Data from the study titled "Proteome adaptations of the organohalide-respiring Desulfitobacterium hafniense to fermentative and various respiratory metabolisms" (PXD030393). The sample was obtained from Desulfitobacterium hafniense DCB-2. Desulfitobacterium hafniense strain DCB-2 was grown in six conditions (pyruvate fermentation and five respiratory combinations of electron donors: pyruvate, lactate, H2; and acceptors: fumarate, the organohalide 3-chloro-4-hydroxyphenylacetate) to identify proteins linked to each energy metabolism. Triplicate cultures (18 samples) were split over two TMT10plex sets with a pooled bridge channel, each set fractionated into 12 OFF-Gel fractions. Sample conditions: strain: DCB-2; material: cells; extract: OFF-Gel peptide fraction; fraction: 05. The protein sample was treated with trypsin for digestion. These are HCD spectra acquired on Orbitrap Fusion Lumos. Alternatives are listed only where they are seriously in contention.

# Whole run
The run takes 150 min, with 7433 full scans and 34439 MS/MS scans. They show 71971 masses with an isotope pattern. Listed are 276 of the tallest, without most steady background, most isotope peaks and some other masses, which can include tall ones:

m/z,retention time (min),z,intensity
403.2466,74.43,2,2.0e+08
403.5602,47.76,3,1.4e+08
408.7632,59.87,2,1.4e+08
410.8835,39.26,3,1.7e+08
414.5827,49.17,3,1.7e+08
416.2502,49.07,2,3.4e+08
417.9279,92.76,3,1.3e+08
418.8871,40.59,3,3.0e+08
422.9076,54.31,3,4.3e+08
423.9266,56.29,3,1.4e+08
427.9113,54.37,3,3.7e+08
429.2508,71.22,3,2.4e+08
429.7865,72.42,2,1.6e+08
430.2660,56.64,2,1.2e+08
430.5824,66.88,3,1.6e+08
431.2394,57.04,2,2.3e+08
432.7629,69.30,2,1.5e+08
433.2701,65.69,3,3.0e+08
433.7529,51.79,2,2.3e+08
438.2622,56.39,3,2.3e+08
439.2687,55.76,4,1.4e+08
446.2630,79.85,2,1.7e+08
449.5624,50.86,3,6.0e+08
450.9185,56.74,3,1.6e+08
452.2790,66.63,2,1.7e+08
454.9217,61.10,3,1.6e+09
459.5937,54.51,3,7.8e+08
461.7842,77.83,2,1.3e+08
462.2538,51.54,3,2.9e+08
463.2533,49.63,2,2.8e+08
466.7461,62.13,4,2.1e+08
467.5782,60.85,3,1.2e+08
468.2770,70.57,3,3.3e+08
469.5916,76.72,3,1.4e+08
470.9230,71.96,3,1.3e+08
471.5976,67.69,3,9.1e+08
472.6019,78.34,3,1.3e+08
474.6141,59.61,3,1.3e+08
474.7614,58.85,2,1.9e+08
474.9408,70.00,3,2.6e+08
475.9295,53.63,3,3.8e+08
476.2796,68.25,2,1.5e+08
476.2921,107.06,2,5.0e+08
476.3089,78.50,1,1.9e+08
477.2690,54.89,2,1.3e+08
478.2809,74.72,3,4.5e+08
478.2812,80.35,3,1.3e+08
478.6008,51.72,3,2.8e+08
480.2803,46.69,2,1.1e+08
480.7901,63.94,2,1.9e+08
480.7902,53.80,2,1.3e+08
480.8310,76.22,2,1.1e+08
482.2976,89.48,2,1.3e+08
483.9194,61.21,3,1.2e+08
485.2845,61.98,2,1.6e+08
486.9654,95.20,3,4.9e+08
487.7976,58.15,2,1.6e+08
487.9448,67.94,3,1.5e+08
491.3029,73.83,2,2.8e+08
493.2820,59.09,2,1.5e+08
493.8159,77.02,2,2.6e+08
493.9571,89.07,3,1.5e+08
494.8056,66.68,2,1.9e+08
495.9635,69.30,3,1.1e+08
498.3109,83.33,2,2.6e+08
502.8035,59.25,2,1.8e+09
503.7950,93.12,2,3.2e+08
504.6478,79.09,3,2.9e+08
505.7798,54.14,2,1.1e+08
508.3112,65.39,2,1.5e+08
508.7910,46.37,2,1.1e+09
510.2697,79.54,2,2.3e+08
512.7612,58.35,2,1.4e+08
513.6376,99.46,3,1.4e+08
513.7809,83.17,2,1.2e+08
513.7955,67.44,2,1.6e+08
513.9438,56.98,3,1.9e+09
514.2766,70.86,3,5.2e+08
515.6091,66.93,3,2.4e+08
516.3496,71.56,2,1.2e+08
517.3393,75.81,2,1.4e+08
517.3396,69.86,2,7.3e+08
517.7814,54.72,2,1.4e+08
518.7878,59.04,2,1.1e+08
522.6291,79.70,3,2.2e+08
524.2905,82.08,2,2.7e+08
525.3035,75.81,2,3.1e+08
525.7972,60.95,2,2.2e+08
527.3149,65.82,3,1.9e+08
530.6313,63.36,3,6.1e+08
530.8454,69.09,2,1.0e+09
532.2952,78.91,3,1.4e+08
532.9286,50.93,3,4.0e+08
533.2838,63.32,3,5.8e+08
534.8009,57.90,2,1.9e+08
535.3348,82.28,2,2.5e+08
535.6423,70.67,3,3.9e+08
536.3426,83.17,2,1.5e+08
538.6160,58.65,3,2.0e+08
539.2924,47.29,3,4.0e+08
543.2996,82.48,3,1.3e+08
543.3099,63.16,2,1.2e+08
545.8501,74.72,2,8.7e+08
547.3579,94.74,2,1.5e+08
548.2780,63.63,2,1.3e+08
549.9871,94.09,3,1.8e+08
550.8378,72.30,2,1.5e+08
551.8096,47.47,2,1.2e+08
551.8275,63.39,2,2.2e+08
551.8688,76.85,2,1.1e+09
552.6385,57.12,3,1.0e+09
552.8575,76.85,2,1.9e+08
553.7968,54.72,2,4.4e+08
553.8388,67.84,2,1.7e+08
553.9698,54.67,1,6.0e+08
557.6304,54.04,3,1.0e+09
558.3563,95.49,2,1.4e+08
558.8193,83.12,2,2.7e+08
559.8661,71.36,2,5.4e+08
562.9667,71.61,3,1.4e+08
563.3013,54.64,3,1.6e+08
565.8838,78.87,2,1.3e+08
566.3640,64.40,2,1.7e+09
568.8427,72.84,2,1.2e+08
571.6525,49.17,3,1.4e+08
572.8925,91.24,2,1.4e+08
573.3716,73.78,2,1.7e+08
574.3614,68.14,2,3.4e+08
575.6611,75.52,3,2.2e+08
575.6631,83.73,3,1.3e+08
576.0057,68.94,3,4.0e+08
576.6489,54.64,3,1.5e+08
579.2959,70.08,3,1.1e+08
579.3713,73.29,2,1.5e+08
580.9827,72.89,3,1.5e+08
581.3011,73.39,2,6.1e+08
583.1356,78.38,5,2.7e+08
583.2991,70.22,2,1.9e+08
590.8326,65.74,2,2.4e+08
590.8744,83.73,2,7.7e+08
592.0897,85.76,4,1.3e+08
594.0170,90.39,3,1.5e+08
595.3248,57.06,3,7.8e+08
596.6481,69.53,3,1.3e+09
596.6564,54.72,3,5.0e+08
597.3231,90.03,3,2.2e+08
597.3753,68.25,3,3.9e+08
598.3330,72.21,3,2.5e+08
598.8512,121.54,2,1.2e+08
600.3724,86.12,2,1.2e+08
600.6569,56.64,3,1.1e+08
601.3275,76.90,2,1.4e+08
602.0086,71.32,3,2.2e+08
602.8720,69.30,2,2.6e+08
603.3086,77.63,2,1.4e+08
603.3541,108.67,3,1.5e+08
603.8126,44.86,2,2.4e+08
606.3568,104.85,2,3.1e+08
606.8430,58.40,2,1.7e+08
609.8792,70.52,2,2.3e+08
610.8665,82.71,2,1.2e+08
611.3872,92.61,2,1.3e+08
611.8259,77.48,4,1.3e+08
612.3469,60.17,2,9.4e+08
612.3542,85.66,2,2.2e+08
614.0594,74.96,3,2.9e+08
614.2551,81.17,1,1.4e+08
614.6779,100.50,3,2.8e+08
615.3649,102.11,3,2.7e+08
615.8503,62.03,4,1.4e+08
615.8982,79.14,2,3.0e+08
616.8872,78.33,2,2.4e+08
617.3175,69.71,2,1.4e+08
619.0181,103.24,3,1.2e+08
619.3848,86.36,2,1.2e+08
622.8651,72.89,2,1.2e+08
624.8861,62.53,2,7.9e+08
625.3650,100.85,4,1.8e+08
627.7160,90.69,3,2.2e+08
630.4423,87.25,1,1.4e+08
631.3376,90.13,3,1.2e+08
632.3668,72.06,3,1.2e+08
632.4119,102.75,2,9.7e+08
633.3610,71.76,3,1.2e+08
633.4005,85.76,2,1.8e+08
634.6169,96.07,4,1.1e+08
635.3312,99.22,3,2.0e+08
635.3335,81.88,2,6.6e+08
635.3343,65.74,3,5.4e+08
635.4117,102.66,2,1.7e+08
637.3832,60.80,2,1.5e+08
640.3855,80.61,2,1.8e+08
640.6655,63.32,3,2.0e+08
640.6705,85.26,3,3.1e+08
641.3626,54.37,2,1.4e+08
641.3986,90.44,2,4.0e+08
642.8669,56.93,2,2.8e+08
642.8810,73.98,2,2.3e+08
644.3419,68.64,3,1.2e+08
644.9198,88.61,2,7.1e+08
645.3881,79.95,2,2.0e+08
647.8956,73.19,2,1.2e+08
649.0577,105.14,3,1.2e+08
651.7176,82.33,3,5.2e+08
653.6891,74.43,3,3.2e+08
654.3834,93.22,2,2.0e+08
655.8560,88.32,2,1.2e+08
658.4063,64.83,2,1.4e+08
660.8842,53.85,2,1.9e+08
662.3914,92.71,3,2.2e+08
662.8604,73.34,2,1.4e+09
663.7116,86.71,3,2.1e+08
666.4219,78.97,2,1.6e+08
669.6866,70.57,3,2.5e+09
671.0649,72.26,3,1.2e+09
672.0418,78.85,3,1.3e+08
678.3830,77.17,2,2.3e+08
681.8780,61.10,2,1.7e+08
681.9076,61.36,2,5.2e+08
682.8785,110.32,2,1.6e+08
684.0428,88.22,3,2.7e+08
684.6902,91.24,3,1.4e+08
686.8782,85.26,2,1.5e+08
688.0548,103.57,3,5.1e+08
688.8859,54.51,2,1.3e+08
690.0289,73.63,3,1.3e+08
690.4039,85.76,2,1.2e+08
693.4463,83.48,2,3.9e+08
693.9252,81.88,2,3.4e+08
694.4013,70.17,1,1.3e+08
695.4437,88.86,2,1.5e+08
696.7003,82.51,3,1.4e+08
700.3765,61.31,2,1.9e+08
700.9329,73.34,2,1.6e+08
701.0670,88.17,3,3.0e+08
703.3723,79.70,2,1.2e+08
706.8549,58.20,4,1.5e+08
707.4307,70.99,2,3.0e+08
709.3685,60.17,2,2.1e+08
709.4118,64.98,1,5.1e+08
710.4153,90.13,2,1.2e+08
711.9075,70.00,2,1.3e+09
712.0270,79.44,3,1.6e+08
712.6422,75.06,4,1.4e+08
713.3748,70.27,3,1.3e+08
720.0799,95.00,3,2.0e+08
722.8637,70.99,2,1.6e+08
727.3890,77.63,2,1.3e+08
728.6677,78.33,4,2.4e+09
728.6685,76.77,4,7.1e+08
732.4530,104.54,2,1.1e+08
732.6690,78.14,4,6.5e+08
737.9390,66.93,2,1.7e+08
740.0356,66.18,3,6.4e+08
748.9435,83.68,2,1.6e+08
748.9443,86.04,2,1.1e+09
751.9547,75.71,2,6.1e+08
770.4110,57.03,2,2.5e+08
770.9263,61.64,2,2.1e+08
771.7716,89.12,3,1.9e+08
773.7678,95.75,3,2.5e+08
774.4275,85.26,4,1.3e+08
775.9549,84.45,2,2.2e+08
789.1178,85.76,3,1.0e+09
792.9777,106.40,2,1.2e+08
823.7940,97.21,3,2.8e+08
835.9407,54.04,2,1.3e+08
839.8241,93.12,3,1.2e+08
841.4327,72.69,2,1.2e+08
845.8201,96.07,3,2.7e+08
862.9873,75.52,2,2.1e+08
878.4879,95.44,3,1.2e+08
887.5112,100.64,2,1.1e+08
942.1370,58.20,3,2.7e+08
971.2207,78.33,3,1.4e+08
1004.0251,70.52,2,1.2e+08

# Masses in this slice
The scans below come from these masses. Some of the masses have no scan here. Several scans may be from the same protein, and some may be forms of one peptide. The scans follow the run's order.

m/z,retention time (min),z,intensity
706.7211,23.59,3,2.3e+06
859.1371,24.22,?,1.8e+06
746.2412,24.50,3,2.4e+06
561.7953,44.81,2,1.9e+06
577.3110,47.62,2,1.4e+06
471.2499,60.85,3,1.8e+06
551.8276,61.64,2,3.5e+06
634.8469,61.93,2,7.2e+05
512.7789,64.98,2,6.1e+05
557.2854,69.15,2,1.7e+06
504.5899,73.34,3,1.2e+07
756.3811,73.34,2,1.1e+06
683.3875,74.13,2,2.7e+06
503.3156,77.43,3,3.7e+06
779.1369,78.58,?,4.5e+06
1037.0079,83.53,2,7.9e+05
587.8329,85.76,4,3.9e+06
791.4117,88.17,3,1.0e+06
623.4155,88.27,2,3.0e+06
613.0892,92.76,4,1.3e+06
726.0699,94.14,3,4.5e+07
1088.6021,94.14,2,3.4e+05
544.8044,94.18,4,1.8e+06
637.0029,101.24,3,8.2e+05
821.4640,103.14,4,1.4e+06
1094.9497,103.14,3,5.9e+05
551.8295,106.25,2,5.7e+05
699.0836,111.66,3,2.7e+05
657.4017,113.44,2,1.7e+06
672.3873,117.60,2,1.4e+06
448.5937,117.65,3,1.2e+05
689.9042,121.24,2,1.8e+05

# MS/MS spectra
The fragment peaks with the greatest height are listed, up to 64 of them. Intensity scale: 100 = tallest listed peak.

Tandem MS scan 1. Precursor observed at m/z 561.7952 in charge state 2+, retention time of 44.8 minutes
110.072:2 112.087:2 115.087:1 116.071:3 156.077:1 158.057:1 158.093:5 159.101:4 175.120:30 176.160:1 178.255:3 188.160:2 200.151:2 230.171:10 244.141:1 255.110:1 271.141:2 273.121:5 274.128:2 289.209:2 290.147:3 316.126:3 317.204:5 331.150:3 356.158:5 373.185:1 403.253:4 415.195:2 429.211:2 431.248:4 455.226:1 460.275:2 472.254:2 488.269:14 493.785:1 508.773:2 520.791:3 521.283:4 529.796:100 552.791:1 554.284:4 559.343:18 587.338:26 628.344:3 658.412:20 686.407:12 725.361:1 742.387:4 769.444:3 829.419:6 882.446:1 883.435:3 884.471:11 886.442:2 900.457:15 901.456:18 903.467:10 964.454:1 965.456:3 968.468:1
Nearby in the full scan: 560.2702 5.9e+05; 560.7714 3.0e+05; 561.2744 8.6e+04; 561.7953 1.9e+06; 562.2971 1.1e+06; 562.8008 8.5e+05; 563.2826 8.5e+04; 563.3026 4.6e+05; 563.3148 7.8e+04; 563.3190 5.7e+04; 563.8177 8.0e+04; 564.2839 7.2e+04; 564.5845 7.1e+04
Top hit: (tmt)-SNGVVM(ox)DR
Reliability: 0.99
Competing matches: n/a
Annotated peaks: 175.120 [y1], 290.147 [y2], 317.204 [b1], 431.248 [b2], 488.269 [b3], 587.338 [b4], 686.407 [b5], 158.093 [y1-NH3], 273.121 [y2-NH3], 373.185 [y3-CH4SO], 472.254 [y4-CH4SO], 628.344 [y6-CH4SO], 742.387 [y7-CH4SO], 769.444 [b6-CH4SO], 884.471 [b7-CH4SO], 289.209 [a1], 403.253 [a2], 460.275 [a3], 559.343 [a4], 658.412 [a5], 529.796 [p-CH4SO++], 552.791 [p-H2O++], 271.141 [internal NGV], 112.087 [R-NH3 immonium], 230.171 [tag ion]

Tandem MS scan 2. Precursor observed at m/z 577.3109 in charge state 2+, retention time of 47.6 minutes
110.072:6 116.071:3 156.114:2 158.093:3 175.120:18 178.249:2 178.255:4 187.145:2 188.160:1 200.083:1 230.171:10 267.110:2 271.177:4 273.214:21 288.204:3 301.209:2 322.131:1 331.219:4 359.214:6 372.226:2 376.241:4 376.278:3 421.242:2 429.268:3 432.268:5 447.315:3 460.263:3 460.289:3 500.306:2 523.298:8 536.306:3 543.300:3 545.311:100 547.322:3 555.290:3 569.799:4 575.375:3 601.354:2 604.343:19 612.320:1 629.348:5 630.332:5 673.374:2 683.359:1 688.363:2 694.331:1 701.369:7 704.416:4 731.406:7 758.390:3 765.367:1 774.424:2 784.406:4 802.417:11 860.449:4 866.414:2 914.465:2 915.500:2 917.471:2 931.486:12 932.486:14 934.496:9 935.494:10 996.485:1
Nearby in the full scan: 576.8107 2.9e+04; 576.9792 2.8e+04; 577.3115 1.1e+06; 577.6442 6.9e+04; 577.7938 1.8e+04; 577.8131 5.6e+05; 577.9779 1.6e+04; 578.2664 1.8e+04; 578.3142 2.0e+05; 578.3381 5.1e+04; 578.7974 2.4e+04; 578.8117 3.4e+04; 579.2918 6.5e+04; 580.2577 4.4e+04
Top hit: (tmt)-ETM(ox)SATIR
Reliability: 0.99
Competing matches: n/a
Annotated peaks: 175.120 [y1], 288.204 [y2], 460.289 [y4], 547.322 [y5], 359.214 [b1], 460.263 [b2], 694.331 [b4], 765.367 [b5], 866.414 [b6], 158.093 [y1-NH3], 271.177 [y2-NH3], 372.226 [y3-NH3], 731.406 [y7-CH4SO], 543.300 [b3-CH4SO], 630.332 [b4-CH4SO], 701.369 [b5-CH4SO], 802.417 [b6-CH4SO], 915.500 [b7-CH4SO], 331.219 [a1], 432.268 [a2], 545.311 [p-CH4SO++], 230.171 [tag ion]

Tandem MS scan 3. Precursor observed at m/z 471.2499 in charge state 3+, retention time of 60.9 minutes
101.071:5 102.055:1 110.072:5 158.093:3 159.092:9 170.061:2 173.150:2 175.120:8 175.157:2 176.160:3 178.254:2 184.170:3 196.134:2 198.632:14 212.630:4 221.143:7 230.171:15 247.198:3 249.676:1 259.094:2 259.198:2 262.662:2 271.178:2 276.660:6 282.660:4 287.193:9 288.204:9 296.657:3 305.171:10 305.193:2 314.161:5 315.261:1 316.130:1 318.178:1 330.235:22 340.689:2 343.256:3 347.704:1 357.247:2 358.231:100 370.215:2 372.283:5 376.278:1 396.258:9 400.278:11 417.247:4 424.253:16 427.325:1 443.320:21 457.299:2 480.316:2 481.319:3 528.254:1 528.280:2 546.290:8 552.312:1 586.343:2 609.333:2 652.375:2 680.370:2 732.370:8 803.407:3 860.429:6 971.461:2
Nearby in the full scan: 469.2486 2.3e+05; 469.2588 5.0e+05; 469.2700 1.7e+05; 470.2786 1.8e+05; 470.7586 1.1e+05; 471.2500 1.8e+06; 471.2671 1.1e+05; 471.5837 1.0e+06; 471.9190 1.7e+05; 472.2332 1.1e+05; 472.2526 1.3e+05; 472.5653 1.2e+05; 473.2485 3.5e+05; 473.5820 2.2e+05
Top hit: (tmt)-GHQGAWEELR
Reliability: 0.99
Competing matches: n/a
Annotated peaks: 175.120 [y1], 288.204 [y2], 417.247 [y3], 546.290 [y4], 732.370 [y5], 803.407 [y6], 860.429 [y7], 287.193 [b1], 424.253 [b2], 212.630 [b2++], 552.312 [b3], 276.660 [b3++], 609.333 [b4], 305.171 [b4++], 680.370 [b5], 340.689 [b5++], 158.093 [y1-NH3], 271.178 [y2-NH3], 528.280 [y4-H2O], 971.461 [y8-NH3], 296.657 [b4-NH3++], 259.198 [a1], 396.258 [a2], 652.375 [a5], 101.071 [Q immonium], 102.055 [E immonium], 110.072 [H immonium], 159.092 [W immonium], 230.171 [tag ion]

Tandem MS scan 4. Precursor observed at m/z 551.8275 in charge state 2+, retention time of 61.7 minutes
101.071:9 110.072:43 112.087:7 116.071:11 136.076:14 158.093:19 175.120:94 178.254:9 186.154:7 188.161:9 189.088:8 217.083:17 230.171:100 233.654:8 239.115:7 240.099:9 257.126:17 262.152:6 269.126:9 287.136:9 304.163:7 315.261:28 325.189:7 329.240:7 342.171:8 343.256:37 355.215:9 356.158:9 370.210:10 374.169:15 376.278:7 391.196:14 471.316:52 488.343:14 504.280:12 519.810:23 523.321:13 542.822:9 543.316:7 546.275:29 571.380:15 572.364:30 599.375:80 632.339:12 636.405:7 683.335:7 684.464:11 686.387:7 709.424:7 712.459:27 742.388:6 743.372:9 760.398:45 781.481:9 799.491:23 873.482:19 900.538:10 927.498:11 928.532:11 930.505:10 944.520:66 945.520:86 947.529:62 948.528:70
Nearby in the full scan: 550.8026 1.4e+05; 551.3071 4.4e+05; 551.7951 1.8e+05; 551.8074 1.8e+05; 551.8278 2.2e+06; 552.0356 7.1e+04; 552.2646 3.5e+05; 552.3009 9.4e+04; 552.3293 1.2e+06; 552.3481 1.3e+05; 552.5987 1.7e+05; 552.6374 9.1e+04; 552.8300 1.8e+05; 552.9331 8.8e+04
Top hit: (tmt)-IQQISER
Reliability: 0.99
Competing matches: n/a
Annotated peaks: 175.120 [y1], 304.163 [y2], 391.196 [y3], 504.280 [y4], 632.339 [y5], 760.398 [y6], 343.256 [b1], 471.316 [b2], 599.375 [b3], 712.459 [b4], 799.491 [b5], 928.532 [b6], 158.093 [y1-NH3], 287.136 [y2-NH3], 374.169 [y3-NH3], 742.388 [y6-H2O], 743.372 [y6-NH3], 781.481 [b5-H2O], 315.261 [a1], 571.380 [a3], 684.464 [a4], 900.538 [a6], 542.822 [p-H2O++], 543.316 [p-NH3++], 370.210 [internal QQI], 101.071 [Q immonium], 112.087 [R-NH3 immonium], 230.171 [tag ion]

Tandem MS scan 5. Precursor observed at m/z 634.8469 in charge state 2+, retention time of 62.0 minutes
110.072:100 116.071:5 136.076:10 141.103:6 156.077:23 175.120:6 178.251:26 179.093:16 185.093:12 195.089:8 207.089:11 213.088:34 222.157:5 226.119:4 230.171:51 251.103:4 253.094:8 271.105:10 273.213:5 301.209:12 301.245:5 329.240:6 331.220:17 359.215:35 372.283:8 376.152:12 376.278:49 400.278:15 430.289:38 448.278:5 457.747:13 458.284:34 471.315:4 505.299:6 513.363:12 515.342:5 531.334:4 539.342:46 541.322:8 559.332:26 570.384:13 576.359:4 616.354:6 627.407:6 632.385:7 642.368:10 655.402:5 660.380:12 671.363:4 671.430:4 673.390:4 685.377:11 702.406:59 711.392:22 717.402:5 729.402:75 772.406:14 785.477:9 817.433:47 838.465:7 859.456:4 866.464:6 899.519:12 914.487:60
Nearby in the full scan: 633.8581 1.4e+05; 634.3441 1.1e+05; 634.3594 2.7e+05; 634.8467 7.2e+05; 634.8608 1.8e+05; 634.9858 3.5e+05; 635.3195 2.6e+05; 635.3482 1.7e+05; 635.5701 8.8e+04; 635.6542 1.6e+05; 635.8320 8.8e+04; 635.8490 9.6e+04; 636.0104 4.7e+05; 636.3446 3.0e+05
Top hit: (tmt)-AVIGTNNVDH
Reliability: 0.95
Competing matches: n/a
Annotated peaks: 156.077 [y1], 271.105 [y2], 301.209 [b1], 400.278 [b2], 513.363 [b3], 570.384 [b4], 671.430 [b5], 785.477 [b6], 899.519 [b7], 253.094 [y2-H2O], 273.213 [a1], 372.283 [a2], 110.072 [H immonium], 230.171 [tag ion]

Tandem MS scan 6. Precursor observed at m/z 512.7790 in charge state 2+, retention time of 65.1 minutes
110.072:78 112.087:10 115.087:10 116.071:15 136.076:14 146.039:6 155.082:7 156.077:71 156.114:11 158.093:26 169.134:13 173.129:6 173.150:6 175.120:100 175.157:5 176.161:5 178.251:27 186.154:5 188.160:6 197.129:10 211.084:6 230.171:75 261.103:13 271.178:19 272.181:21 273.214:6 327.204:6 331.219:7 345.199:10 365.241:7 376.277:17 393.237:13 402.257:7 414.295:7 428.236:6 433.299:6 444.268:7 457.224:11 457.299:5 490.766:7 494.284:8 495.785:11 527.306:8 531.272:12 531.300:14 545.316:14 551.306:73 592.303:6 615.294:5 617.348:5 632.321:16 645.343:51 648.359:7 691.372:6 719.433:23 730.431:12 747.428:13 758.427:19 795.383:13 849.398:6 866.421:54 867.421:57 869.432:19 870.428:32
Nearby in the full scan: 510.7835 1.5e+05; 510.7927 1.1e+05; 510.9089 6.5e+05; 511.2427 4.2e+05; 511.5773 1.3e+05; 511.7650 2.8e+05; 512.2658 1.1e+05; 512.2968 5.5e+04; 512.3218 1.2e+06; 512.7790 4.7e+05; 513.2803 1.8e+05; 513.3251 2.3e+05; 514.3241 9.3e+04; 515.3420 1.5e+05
Top hit: no confident match

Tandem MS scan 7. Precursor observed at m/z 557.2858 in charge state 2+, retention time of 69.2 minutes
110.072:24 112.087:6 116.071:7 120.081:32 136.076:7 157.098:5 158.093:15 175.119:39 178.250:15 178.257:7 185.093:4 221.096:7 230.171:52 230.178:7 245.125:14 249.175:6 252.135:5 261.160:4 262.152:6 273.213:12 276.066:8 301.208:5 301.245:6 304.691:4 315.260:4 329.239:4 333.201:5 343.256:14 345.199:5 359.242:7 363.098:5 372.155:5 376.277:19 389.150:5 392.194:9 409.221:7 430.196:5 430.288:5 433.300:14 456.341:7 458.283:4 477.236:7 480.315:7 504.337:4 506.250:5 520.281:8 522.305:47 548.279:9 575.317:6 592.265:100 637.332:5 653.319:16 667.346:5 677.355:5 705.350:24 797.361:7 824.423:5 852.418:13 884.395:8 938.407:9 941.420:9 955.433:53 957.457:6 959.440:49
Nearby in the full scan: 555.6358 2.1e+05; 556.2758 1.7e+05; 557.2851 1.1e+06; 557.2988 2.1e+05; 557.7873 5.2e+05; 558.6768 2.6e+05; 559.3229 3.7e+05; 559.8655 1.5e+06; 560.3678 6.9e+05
Top hit: (tmt)-SC(cam)DIFSR
Reliability: 0.99
Competing matches: n/a
Annotated peaks: 175.119 [y1], 262.152 [y2], 409.221 [y3], 522.305 [y4], 637.332 [y5], 797.361 [y6], 477.236 [b2], 592.265 [b3], 705.350 [b4], 852.418 [b5], 158.093 [y1-NH3], 245.125 [y2-NH3], 392.194 [y3-NH3], 677.355 [a4], 824.423 [a5], 548.279 [p-H2O++], 261.160 [internal IF], 276.066 [internal C(cam)D], 389.150 [internal C(cam)DI], 112.087 [R-NH3 immonium], 120.081 [F immonium], 230.171 [tag ion]

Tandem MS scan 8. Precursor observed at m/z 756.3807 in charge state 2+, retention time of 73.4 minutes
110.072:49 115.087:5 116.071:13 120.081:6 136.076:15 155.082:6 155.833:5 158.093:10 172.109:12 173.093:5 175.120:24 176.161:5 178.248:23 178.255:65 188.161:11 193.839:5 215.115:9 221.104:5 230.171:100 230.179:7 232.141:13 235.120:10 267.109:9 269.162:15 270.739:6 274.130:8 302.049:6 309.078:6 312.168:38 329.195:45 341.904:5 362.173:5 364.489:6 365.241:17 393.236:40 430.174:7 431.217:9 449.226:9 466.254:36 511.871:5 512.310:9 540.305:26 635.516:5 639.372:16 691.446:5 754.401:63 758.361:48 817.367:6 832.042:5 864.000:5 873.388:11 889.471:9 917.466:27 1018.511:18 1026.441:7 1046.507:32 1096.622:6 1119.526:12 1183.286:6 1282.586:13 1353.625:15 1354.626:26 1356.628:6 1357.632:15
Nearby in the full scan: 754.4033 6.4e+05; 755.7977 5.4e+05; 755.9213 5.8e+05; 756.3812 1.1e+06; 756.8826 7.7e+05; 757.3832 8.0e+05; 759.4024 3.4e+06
Top hit: (tmt)-YFVDYEHPGR
Reliability: 0.99
Competing matches: n/a
Annotated peaks: 175.120 [y1], 232.141 [y2], 329.195 [y3], 466.254 [y4], 758.361 [y6], 873.388 [y7], 1119.526 [y9], 393.236 [b1], 540.305 [b2], 639.372 [b3], 754.401 [b4], 917.466 [b5], 1046.507 [b6], 158.093 [y1-NH3], 215.115 [y2-NH3], 312.168 [y3-NH3], 449.226 [y4-NH3], 365.241 [a1], 512.310 [a2], 889.471 [a5], 1018.511 [a6], 155.082 [internal PG], 235.120 [internal HP], 267.109 [internal EH], 362.173 [internal FVD], 430.174 [internal YEH], 110.072 [H immonium], 120.081 [F immonium], 136.076 [Y immonium], 230.171 [tag ion]

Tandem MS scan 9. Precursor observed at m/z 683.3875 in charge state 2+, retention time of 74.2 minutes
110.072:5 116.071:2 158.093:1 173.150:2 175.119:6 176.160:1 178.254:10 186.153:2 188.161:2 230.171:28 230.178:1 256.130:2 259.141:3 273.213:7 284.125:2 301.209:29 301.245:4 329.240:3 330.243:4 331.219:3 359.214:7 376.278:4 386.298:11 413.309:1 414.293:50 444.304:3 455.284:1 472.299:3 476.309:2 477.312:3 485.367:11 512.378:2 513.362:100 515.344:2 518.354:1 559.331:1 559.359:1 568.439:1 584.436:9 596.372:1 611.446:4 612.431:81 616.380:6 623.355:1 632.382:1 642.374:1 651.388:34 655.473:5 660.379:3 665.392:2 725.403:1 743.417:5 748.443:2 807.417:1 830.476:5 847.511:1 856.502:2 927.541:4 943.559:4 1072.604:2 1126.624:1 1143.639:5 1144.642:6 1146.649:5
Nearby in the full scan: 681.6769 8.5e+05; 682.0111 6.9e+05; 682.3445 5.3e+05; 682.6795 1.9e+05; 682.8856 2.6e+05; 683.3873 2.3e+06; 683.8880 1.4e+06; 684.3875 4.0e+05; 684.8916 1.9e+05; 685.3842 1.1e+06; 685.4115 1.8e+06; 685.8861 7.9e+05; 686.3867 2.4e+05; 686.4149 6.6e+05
Top hit: (tmt)-EISTM(ox)IAVTR
Reliability: 0.90
Competing matches: n/a
Annotated peaks: 175.119 [y1], 559.359 [y5], 359.214 [b1], 472.299 [b2], 559.331 [b3], 660.379 [b4], 807.417 [b5], 158.093 [y1-NH3], 259.141 [y2-NH3], 830.476 [y8-CH4SO], 943.559 [y9-CH4SO], 642.374 [b4-H2O], 743.417 [b5-CH4SO], 856.502 [b6-CH4SO], 927.541 [b7-CH4SO], 1072.604 [b8-H2O], 331.219 [a1], 444.304 [a2], 632.382 [a4], 651.388 [p-CH4SO++], 230.171 [tag ion]

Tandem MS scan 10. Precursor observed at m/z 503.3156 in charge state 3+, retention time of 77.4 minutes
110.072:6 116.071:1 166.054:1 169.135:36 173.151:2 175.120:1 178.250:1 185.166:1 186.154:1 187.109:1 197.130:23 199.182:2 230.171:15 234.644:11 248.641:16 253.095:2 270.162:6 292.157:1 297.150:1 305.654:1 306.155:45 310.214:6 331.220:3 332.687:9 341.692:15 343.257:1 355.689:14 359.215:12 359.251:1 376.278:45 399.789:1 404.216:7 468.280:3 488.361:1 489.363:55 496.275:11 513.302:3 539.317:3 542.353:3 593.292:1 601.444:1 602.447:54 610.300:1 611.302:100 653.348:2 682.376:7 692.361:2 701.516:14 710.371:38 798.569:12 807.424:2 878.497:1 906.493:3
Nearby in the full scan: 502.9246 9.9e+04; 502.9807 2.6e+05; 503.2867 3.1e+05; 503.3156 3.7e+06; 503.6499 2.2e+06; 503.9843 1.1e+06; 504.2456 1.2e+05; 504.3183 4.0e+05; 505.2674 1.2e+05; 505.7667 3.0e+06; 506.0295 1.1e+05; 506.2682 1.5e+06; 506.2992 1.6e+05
Top hit: (tmt)-EHN(deam)VPVIIK(tmt)
Reliability: 0.99
Competing matches: n/a
Annotated peaks: 376.278 [y1], 489.363 [y2], 602.447 [y3], 701.516 [y4], 798.569 [y5], 399.789 [y5++], 359.215 [b1], 496.275 [b2], 248.641 [b2++], 611.302 [b3], 306.155 [b3++], 710.371 [b4], 355.689 [b4++], 807.424 [b5], 404.216 [b5++], 906.493 [b6], 359.251 [y1-NH3], 593.292 [b3-H2O], 297.150 [b3-H2O++], 692.361 [b4-H2O], 331.220 [a1], 468.280 [a2], 682.376 [a4], 878.497 [a6], 169.135 [internal VP-CO], 197.130 [internal VP], 253.095 [internal HN(deam)], 310.214 [internal PVI], 110.072 [H immonium], 230.171 [tag ion]

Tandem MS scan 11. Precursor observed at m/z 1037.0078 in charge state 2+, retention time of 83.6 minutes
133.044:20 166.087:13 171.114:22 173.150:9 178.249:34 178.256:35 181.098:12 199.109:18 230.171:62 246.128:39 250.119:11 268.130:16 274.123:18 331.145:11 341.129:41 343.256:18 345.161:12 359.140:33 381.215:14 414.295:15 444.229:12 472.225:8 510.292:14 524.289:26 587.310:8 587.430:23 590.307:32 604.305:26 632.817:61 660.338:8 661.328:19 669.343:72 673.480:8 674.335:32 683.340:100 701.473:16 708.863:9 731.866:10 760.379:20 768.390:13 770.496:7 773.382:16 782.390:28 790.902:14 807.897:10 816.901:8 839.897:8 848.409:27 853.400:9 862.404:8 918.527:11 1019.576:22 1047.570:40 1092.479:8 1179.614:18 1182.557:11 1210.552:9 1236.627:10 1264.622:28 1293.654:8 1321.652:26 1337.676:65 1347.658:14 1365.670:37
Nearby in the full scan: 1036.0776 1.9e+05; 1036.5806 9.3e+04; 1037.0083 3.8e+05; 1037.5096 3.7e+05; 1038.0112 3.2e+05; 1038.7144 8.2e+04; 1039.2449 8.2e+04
Top hit: (tmt)-K(tmt)NC(cam)GEC(cam)GTPTC(cam)LAF
Reliability: 0.99
Competing matches: n/a
Annotated peaks: 166.087 [y1], 587.430 [b1], 701.473 [b2], 918.527 [b4], 1047.570 [b5], 1264.622 [b7], 632.817 [b7++], 1365.670 [b8], 683.340 [b8++], 731.866 [b9++], 782.390 [b10++], 862.404 [b11++], 848.409 [y8-H2O], 1347.658 [b8-H2O], 674.335 [b8-H2O++], 773.382 [b10-H2O++], 853.400 [b11-H2O++], 673.480 [a2], 1019.576 [a5], 1236.627 [a7], 1337.676 [a8], 341.129 [internal PTC(cam)-H2O], 345.161 [internal C(cam)LA], 359.140 [internal PTC(cam)], 472.225 [internal PTC(cam)L], 133.044 [C(cam) immonium], 230.171 [tag ion]

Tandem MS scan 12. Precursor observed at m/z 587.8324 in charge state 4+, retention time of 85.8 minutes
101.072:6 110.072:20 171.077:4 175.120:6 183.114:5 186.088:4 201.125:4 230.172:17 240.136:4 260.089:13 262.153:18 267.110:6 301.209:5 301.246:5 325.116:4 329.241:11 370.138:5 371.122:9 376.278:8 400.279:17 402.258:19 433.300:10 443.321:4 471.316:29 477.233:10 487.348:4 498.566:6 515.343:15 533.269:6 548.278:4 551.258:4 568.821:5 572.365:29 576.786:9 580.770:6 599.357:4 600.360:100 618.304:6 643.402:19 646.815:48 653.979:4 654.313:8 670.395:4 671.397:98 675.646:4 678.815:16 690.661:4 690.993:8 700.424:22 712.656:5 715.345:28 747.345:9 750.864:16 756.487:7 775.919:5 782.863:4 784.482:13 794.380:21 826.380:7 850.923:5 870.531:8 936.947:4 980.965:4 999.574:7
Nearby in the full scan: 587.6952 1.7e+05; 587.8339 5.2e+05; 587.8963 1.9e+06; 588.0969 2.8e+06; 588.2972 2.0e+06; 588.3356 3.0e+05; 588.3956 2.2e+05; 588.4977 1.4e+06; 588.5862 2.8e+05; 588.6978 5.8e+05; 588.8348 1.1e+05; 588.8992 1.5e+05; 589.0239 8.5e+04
Top hit: none found

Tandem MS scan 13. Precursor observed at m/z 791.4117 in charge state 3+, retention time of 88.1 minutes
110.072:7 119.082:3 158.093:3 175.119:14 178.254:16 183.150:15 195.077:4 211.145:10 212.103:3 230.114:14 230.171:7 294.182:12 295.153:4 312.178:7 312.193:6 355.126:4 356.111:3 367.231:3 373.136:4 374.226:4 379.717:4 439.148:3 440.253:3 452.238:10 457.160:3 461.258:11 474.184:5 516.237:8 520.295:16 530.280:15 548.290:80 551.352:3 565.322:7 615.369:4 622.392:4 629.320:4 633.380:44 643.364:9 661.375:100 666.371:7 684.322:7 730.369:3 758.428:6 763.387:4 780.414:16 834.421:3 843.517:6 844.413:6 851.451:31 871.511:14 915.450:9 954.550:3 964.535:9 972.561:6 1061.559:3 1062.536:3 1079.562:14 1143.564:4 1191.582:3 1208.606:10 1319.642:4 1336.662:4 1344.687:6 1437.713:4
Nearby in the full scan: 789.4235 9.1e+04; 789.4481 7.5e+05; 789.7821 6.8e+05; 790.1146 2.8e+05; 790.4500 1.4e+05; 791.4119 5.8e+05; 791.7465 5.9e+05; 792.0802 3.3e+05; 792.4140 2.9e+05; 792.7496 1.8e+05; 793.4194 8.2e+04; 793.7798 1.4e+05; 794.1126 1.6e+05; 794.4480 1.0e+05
Top hit: (tmt)-GSSSIPLTQEDIANTLGM(ox)HR
Reliability: 0.99
Competing matches: n/a
Annotated peaks: 175.119 [y1], 312.178 [y2], 230.114 [y3++], 516.237 [y4], 629.320 [y5], 730.369 [y6], 844.413 [y7], 915.450 [y8], 1143.564 [y10], 374.226 [b2], 461.258 [b3], 548.290 [b4], 661.375 [b5], 758.428 [b6], 871.511 [b7], 972.561 [b8], 1344.687 [b11], 158.093 [y1-NH3], 295.153 [y2-NH3], 452.238 [y4-CH4SO], 565.322 [y5-CH4SO], 666.371 [y6-CH4SO], 780.414 [y7-CH4SO], 851.451 [y8-CH4SO], 964.535 [y9-CH4SO], 1079.562 [y10-CH4SO], 1208.606 [y11-CH4SO], 1336.662 [y12-CH4SO], 1437.713 [y13-CH4SO], 530.280 [b4-H2O], 643.364 [b5-H2O], 954.550 [b8-H2O], 520.295 [a4], 633.380 [a5], 843.517 [a7], 183.150 [internal IP-CO], 211.145 [internal IP], 294.182 [internal PLT-H2O], 312.193 [internal PLT], 355.126 [internal QED-H2O], 373.136 [internal QED], 440.253 [internal PLTQ], 474.184 [internal TQED], 684.322 [internal PLTQED], 110.072 [H immonium], 230.171 [tag ion]

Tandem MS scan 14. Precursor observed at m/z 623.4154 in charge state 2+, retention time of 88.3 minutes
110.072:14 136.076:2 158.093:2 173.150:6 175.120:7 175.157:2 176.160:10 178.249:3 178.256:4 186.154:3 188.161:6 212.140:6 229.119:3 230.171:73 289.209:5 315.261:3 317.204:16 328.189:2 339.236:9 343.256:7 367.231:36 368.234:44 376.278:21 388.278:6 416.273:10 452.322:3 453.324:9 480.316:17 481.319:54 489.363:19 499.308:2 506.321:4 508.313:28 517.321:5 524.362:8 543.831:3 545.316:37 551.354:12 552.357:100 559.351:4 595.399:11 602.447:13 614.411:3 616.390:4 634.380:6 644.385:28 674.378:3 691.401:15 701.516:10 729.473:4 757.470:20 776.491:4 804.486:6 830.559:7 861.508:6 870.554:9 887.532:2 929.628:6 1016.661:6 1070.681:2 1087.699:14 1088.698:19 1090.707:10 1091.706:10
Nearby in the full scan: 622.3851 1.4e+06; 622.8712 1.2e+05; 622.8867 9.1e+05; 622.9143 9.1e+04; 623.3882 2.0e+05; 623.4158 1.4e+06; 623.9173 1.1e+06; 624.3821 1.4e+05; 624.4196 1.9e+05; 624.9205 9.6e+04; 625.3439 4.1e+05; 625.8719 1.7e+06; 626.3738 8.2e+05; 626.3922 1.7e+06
Top hit: (tmt)-SVEVILK(tmt)
Reliability: 0.99
Competing matches: n/a
Annotated peaks: 376.278 [y1], 489.363 [y2], 602.447 [y3], 701.516 [y4], 830.559 [y5], 929.628 [y6], 317.204 [b1], 416.273 [b2], 545.316 [b3], 644.385 [b4], 757.470 [b5], 870.554 [b6], 289.209 [a1], 388.278 [a2], 517.321 [a3], 616.390 [a4], 729.473 [a5], 614.411 [p-H2O++], 328.189 [internal VEV], 230.171 [tag ion]

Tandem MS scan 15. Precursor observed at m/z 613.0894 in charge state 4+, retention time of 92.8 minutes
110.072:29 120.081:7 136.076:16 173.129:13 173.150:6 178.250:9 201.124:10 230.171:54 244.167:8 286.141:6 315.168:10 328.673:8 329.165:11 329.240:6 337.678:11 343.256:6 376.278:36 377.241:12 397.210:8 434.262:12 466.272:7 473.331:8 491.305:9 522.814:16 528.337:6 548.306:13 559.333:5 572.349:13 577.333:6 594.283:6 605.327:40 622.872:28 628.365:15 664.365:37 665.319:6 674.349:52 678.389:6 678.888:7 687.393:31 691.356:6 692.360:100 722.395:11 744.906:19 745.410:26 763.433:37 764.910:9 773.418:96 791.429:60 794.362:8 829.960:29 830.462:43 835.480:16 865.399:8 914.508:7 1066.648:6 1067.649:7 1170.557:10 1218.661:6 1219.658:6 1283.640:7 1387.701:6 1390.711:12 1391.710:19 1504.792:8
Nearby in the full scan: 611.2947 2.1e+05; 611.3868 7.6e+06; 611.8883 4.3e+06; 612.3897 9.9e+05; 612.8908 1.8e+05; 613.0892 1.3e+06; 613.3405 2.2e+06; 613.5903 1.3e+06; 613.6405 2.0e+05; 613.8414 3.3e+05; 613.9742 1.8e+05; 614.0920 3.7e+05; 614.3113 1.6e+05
Top hit: (tmt)-FGNGSVLGDETVLFRHDK(tmt)
Reliability: 0.99
Competing matches: n/a
Annotated peaks: 376.278 [y1], 491.305 [y2], 628.365 [y3], 466.272 [y5++], 522.814 [y6++], 572.349 [y7++], 622.872 [y8++], 687.393 [y9++], 744.906 [y10++], 773.418 [y11++], 829.960 [y12++], 377.241 [b1], 434.262 [b2], 548.306 [b3], 605.327 [b4], 692.360 [b5], 791.429 [b6], 914.508 [y5-NH3], 678.389 [y9-H2O++], 764.910 [y11-NH3++], 674.349 [b5-H2O], 1387.701 [b12-H2O], 577.333 [a4], 664.365 [a5], 763.433 [a6], 173.129 [internal TV-CO], 201.124 [internal TV], 286.141 [internal LGD], 110.072 [H immonium], 120.081 [F immonium], 230.171 [tag ion], 678.888 [y9-H2O++ iso1], 745.410 [y10++ iso1], 830.462 [y12++ iso1]

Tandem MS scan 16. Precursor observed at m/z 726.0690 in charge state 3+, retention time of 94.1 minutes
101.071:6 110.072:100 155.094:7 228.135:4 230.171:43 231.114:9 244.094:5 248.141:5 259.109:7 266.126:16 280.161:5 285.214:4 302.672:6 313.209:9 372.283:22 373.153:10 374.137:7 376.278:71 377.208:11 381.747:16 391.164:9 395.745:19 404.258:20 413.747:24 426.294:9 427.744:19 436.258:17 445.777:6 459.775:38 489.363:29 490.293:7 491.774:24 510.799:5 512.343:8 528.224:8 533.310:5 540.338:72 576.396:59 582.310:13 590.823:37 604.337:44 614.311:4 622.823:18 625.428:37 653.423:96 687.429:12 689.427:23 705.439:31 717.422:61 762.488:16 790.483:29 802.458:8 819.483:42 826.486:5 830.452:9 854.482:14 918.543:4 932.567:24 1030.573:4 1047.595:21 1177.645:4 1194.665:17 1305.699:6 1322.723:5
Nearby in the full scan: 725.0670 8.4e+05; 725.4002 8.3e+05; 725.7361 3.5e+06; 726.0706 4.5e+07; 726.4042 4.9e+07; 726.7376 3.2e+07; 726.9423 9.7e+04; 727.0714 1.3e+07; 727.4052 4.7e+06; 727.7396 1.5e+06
Top hit: (tmt)-M(ox)INLHQFDLNESIK(tmt)
Reliability: 0.99
Competing matches: n/a
Annotated peaks: 376.278 [y1], 489.363 [y2], 576.396 [y3], 705.439 [y4], 819.483 [y5], 932.567 [y6], 1047.595 [y7], 1194.665 [y8], 1322.723 [y9], 377.208 [b1], 490.293 [b2], 604.337 [b3], 717.422 [b4], 854.482 [b5], 427.744 [b5++], 491.774 [b6++], 622.823 [b8++], 687.429 [y4-H2O], 802.458 [y5-NH3], 1030.573 [y7-NH3], 1177.645 [y8-NH3], 1305.699 [y9-NH3], 426.294 [b2-CH4SO], 540.338 [b3-CH4SO], 653.423 [b4-CH4SO], 790.483 [b5-CH4SO], 918.543 [b6-CH4SO], 614.311 [b8-NH3++], 689.427 [a4], 826.486 [a5], 228.135 [internal IN], 244.094 [internal NE], 266.126 [internal HQ], 391.164 [internal QFD], 528.224 [internal HQFD], 101.071 [Q immonium], 110.072 [H immonium], 230.171 [tag ion]

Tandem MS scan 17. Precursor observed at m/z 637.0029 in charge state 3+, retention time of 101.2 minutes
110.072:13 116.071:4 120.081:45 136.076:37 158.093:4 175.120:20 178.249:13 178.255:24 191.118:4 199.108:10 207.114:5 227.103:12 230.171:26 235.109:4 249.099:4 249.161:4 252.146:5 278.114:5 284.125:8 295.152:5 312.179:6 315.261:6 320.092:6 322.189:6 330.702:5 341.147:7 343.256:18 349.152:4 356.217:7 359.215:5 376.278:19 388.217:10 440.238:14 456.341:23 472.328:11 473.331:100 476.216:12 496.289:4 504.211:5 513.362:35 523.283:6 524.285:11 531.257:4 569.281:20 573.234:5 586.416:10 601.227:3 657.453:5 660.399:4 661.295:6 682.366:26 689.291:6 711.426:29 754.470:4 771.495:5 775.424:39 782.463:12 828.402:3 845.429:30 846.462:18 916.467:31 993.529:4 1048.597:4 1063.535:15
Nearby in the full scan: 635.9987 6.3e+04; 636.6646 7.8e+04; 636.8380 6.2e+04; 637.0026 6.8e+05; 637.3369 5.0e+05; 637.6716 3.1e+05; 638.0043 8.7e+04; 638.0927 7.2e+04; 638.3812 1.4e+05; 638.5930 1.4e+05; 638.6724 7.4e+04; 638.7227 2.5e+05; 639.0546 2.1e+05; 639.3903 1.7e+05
Top hit: (tmt)-LIGM(ox)DAFAYLEQHR
Reliability: 0.99
Competing matches: n/a
Annotated peaks: 175.120 [y1], 312.179 [y2], 440.238 [y3], 569.281 [y4], 682.366 [y5], 845.429 [y6], 916.467 [y7], 1063.535 [y8], 343.256 [b1], 456.341 [b2], 513.362 [b3], 660.399 [b4], 775.424 [b5], 846.462 [b6], 993.529 [b7], 158.093 [y1-NH3], 295.152 [y2-NH3], 828.402 [y6-NH3], 711.426 [b5-CH4SO], 782.463 [b6-CH4SO], 315.261 [a1], 207.114 [internal AY-CO], 235.109 [internal AY], 320.092 [internal GM(ox)D], 110.072 [H immonium], 120.081 [F immonium], 136.076 [Y immonium], 230.171 [tag ion]

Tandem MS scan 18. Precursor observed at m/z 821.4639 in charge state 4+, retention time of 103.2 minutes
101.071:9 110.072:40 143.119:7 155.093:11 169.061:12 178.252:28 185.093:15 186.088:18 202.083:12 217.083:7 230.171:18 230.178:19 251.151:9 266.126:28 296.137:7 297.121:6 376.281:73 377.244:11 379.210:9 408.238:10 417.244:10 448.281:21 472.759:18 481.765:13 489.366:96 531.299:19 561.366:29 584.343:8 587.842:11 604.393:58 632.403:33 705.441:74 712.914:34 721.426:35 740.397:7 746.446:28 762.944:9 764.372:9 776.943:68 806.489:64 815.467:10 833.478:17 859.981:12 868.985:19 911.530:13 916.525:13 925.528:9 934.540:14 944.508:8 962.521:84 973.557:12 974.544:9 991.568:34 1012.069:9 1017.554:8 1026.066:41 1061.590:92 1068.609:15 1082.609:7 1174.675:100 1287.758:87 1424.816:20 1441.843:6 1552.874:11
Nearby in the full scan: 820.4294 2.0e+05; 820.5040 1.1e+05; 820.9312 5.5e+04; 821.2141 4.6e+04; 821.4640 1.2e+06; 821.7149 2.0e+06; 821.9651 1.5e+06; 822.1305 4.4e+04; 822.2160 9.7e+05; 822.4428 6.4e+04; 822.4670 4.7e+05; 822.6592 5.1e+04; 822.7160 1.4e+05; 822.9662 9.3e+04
Top hit: (tmt)-FALANSEVLIHQPSISGGLQGQTTDIK(tmt)
Reliability: 0.99
Competing matches: n/a
Annotated peaks: 376.281 [y1], 489.366 [y2], 604.393 [y3], 705.441 [y4], 806.489 [y5], 934.540 [y6], 991.568 [y7], 377.244 [b1], 448.281 [b2], 561.366 [b3], 632.403 [b4], 746.446 [b5], 833.478 [b6], 962.521 [b7], 1061.590 [b8], 1174.675 [b9], 1287.758 [b10], 1424.816 [b11], 712.914 [b11++], 1552.874 [b12], 776.943 [b12++], 868.985 [b14++], 925.528 [b15++], 1026.066 [b18++], 1082.609 [b19++], 973.557 [y7-H2O], 974.544 [y7-NH3], 815.467 [b6-H2O], 944.508 [b7-H2O], 859.981 [b14-H2O++], 1017.554 [b18-NH3++], 185.093 [internal PS], 186.088 [internal AN], 202.083 [internal NS], 217.083 [internal SE], 251.151 [internal IH], 266.126 [internal HQ], 379.210 [internal IHQ], 101.071 [Q immonium], 110.072 [H immonium], 230.171 [tag ion]

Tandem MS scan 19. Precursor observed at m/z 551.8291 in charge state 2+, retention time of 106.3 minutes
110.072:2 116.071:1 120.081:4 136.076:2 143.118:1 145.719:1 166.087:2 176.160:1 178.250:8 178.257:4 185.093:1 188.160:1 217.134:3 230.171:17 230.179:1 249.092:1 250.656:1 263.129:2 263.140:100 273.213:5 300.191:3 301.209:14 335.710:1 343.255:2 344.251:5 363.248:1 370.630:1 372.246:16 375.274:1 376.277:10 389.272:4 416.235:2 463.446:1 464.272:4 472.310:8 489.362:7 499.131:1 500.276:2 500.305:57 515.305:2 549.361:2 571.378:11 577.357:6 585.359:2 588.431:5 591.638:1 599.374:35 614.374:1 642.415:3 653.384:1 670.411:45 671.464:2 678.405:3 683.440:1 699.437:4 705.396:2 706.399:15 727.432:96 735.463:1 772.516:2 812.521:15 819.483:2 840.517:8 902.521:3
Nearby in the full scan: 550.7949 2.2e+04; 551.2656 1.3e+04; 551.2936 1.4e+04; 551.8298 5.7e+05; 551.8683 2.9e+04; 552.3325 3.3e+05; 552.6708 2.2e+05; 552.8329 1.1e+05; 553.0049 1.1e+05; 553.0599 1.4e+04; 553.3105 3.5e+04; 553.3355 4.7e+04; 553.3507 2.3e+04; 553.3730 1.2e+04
Top hit: (tmt)-AAQVAGIPF
Reliability: 0.99
Competing matches: n/a
Annotated peaks: 166.087 [y1], 263.140 [y2], 301.209 [b1], 372.246 [b2], 500.305 [b3], 599.374 [b4], 670.411 [b5], 727.432 [b6], 840.517 [b7], 653.384 [b5-NH3], 273.213 [a1], 344.251 [a2], 472.310 [a3], 571.378 [a4], 642.415 [a5], 699.437 [a6], 812.521 [a7], 120.081 [F immonium], 230.171 [tag ion]

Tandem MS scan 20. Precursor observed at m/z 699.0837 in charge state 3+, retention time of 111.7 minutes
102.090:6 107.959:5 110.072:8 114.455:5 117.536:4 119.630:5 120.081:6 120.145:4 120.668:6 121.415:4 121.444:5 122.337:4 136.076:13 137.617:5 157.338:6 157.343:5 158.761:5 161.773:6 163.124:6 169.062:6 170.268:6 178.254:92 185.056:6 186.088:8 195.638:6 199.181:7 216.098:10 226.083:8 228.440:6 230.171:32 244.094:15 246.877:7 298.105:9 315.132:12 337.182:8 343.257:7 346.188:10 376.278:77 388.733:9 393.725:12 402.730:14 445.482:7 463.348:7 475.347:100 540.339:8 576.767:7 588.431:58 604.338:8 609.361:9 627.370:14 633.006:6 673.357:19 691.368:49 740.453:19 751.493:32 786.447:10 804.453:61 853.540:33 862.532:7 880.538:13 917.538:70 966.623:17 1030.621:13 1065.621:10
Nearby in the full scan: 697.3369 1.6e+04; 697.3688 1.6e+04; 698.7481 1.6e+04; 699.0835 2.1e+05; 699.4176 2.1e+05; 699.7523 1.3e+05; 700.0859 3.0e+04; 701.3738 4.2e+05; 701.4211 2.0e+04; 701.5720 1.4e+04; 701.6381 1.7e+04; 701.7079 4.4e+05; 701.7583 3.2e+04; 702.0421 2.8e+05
Top hit: (tmt)-M(ox)INSILLANEYIVK(tmt)
Reliability: 0.99
Competing matches: n/a
Annotated peaks: 376.278 [y1], 475.347 [y2], 588.431 [y3], 751.493 [y4], 880.538 [y5], 1065.621 [y7], 604.338 [b3], 691.368 [b4], 804.453 [b5], 917.538 [b6], 1030.621 [b7], 862.532 [y5-H2O], 540.339 [b3-CH4SO], 627.370 [b4-CH4SO], 673.357 [b4-H2O], 740.453 [b5-CH4SO], 786.447 [b5-H2O], 853.540 [b6-CH4SO], 966.623 [b7-CH4SO], 186.088 [internal AN], 216.098 [internal NE-CO], 226.083 [internal NE-H2O], 244.094 [internal NE], 315.132 [internal ANE], 136.076 [Y immonium], 230.171 [tag ion]

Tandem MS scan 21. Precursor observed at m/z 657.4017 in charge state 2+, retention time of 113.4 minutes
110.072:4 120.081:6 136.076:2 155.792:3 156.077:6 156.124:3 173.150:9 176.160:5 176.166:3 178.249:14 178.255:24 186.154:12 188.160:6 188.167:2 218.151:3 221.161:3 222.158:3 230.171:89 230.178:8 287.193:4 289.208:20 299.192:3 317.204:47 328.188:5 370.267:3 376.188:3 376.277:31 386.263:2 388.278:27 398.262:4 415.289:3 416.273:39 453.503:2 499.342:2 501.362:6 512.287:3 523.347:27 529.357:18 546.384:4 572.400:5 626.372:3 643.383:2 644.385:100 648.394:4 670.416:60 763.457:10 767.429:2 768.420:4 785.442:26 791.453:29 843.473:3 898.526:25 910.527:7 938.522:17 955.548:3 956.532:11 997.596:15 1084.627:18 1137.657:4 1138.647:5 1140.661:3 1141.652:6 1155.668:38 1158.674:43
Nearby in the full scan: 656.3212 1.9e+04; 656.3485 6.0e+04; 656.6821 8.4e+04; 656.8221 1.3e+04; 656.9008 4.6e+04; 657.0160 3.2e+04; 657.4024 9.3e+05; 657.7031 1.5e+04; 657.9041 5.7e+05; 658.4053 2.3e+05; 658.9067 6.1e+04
Top hit: (tmt)-SVLDFFK(tmt)
Reliability: 0.99
Competing matches: n/a
Annotated peaks: 376.277 [y1], 523.347 [y2], 670.416 [y3], 785.442 [y4], 898.526 [y5], 997.596 [y6], 317.204 [b1], 416.273 [b2], 529.357 [b3], 644.385 [b4], 791.453 [b5], 938.522 [b6], 767.429 [y4-H2O], 768.420 [y4-NH3], 398.262 [b2-H2O], 626.372 [b4-H2O], 289.208 [a1], 388.278 [a2], 501.362 [a3], 763.457 [a5], 910.527 [a6], 648.394 [p-H2O++], 328.188 [internal VLD], 376.188 [internal LDF], 120.081 [F immonium], 230.171 [tag ion]

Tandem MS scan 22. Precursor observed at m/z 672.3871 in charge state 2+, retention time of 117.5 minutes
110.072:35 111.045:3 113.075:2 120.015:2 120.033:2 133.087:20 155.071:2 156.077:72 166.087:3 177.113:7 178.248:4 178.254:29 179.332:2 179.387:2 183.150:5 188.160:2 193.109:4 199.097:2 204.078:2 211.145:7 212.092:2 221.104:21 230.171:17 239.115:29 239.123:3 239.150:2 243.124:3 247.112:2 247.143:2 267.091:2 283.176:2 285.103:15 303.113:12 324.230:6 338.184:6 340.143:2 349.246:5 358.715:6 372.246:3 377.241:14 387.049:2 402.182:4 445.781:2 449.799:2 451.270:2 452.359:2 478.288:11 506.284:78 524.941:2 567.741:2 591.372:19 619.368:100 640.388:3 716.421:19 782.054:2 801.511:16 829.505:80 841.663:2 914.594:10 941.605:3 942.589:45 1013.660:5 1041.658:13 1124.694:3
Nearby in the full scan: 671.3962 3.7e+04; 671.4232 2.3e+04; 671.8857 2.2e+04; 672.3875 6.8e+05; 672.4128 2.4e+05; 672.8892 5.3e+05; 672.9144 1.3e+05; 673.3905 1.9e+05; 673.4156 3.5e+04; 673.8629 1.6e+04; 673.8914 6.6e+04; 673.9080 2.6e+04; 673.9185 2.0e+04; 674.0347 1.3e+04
Top hit: (tmt)-FEIPLLVM(ox)H
Reliability: 0.99
Competing matches: n/a
Annotated peaks: 156.077 [y1], 303.113 [y2], 402.182 [y3], 377.241 [b1], 506.284 [b2], 619.368 [b3], 716.421 [b4], 829.505 [b5], 942.589 [b6], 1041.658 [b7], 239.115 [y2-CH4SO], 285.103 [y2-H2O], 338.184 [y3-CH4SO], 451.270 [y4-CH4SO], 1124.694 [b8-CH4SO], 349.246 [a1], 478.288 [a2], 591.372 [a3], 801.511 [a5], 914.594 [a6], 1013.660 [a7], 640.388 [p-CH4SO++], 183.150 [internal IP-CO], 211.145 [internal IP], 247.112 [internal VM(ox)], 324.230 [internal IPL], 110.072 [H immonium], 230.171 [tag ion]

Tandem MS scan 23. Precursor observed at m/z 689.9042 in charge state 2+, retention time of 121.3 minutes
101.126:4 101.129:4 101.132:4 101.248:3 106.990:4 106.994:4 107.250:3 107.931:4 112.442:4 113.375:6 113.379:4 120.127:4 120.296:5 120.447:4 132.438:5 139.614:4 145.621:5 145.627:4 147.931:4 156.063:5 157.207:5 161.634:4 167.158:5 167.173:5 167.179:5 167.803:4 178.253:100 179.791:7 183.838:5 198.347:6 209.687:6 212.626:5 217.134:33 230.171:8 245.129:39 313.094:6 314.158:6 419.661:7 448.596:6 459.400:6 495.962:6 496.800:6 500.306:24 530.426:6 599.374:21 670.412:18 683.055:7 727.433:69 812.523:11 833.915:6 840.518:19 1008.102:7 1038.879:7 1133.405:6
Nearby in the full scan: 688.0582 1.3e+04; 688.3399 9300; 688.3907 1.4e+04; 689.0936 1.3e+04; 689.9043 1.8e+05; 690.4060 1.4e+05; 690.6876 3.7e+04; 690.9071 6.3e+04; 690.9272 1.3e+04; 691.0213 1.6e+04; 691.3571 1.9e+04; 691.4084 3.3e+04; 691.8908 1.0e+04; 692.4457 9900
Relative to scan 19, this peptide measures about 276.15 Da heavier. Recurring here: that scan's b3, b4, b5, b6 and b7.
Top hit: (tmt)-AAQVAGIPFIY
Reliability: 0.98
Competing matches: n/a
Annotated peaks: 500.306 [b3], 599.374 [b4], 670.412 [b5], 727.433 [b6], 840.518 [b7], 812.523 [a7], 230.171 [tag ion]

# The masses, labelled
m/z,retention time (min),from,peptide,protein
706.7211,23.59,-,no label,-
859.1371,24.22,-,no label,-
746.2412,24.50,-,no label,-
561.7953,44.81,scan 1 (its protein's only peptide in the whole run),(tmt)-SNGVVM(ox)DR,Mg2 transporter protein CorA family protein (B8FQ51) (rests on one peptide)
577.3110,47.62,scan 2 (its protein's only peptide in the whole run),(tmt)-ETM(ox)SATIR,Peptidoglycan-binding LysM (B8FS48) (rests on one peptide)
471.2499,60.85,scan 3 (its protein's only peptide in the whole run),(tmt)-GHQGAWEELR,Aldo/keto reductase (B8FQC0) (rests on one peptide)
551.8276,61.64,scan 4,(tmt)-IQQISER,Methyl-accepting chemotaxis sensory transducer (B8FVJ6)
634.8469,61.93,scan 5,(tmt)-AVIGTNNVDH,"Formate dehydrogenase, alpha subunit (B8FNS9)"
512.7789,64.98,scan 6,no label,-
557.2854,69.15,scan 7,(tmt)-SC(cam)DIFSR,clpP1
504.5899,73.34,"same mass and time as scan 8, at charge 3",(tmt)-YFVDYEHPGR,"HAD-superfamily hydrolase, subfamily IA, variant 1 (B8FZR8)"
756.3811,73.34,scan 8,(tmt)-YFVDYEHPGR,"HAD-superfamily hydrolase, subfamily IA, variant 1 (B8FZR8)"
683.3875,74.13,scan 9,(tmt)-EISTM(ox)IAVTR,Methyl-accepting chemotaxis sensory transducer (B8FVJ6)
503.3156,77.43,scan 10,(tmt)-EHN(deam)VPVIIK(tmt),"CO dehydrogenase/acetyl-CoA synthase delta subunit, TIM barrel (B8FXA1)"
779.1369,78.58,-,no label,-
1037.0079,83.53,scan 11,(tmt)-K(tmt)NC(cam)GEC(cam)GTPTC(cam)LAF,"CO dehydrogenase/acetyl-CoA synthase delta subunit, TIM barrel (B8FXA1)"
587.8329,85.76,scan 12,no label,-
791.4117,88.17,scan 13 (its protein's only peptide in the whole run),(tmt)-GSSSIPLTQEDIANTLGM(ox)HR,"Transcriptional regulator, Crp/Fnr family (B8FPV6) (rests on one peptide)"
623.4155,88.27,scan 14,(tmt)-SVEVILK(tmt),pepT
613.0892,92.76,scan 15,(tmt)-FGNGSVLGDETVLFRHDK(tmt),"CO dehydrogenase/acetyl-CoA synthase delta subunit, TIM barrel (B8FXA1)"
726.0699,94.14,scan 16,(tmt)-M(ox)INLHQFDLNESIK(tmt),Methyl-accepting chemotaxis sensory transducer (B8FVJ6)
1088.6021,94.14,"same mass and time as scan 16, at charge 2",(tmt)-M(ox)INLHQFDLNESIK(tmt),Methyl-accepting chemotaxis sensory transducer (B8FVJ6)
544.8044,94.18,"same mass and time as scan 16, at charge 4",(tmt)-M(ox)INLHQFDLNESIK(tmt),Methyl-accepting chemotaxis sensory transducer (B8FVJ6)
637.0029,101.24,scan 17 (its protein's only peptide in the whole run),(tmt)-LIGM(ox)DAFAYLEQHR,Methyltransferase (B8FRT6) (rests on one peptide)
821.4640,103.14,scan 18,(tmt)-FALANSEVLIHQPSISGGLQGQTTDIK(tmt),clpP1
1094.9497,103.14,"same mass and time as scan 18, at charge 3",(tmt)-FALANSEVLIHQPSISGGLQGQTTDIK(tmt),clpP1
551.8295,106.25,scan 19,(tmt)-AAQVAGIPF,"HAD-superfamily hydrolase, subfamily IA, variant 1 (B8FZR8)"
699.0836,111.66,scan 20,(tmt)-M(ox)INSILLANEYIVK(tmt),pepT
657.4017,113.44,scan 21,(tmt)-SVLDFFK(tmt),"Formate dehydrogenase, alpha subunit (B8FNS9)"
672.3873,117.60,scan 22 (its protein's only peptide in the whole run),(tmt)-FEIPLLVM(ox)H,Xylose isomerase domain protein TIM barrel (B8FT21) (rests on one peptide)
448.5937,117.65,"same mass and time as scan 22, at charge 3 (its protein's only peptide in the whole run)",(tmt)-FEIPLLVM(ox)H,Xylose isomerase domain protein TIM barrel (B8FT21) (rests on one peptide)
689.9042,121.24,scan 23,(tmt)-AAQVAGIPFIY,"HAD-superfamily hydrolase, subfamily IA, variant 1 (B8FZR8)"

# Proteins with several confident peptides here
- Scans 4, 9 and 16: 3 peptides of Methyl-accepting chemotaxis sensory transducer (Dhaf_4393, B8FVJ6). These scans cover residues 1-14, 237-243 and 323-332 of its 415 residues.
- Scans 5 and 21: 2 peptides of Formate dehydrogenase, alpha subunit (Dhaf_1398, B8FNS9). These scans cover residues 165-171 and 339-348 of its 893 residues.
- Scans 7 and 18: 2 peptides of ATP-dependent Clp protease proteolytic subunit 1 (clpP1, Q250C6). These scans cover residues 18-24 and 114-140 of its 193 residues.
- Scans 8, 19 and 23: 3 peptides of HAD-superfamily hydrolase, subfamily IA, variant 1 (Dhaf_1082, B8FZR8). These scans cover residues 147-156 and 189-199 of its 225 residues.
- Scans 10, 11 and 15: 3 peptides of CO dehydrogenase/acetyl-CoA synthase delta subunit, TIM barrel (Dhaf_2796, B8FXA1). These scans cover residues 15-28, 66-83 and 196-204 of its 440 residues.
- Scans 14 and 20: 2 peptides of Peptidase T (pepT, B8G1J0). These scans cover residues 232-245 and 393-399 of its 410 residues.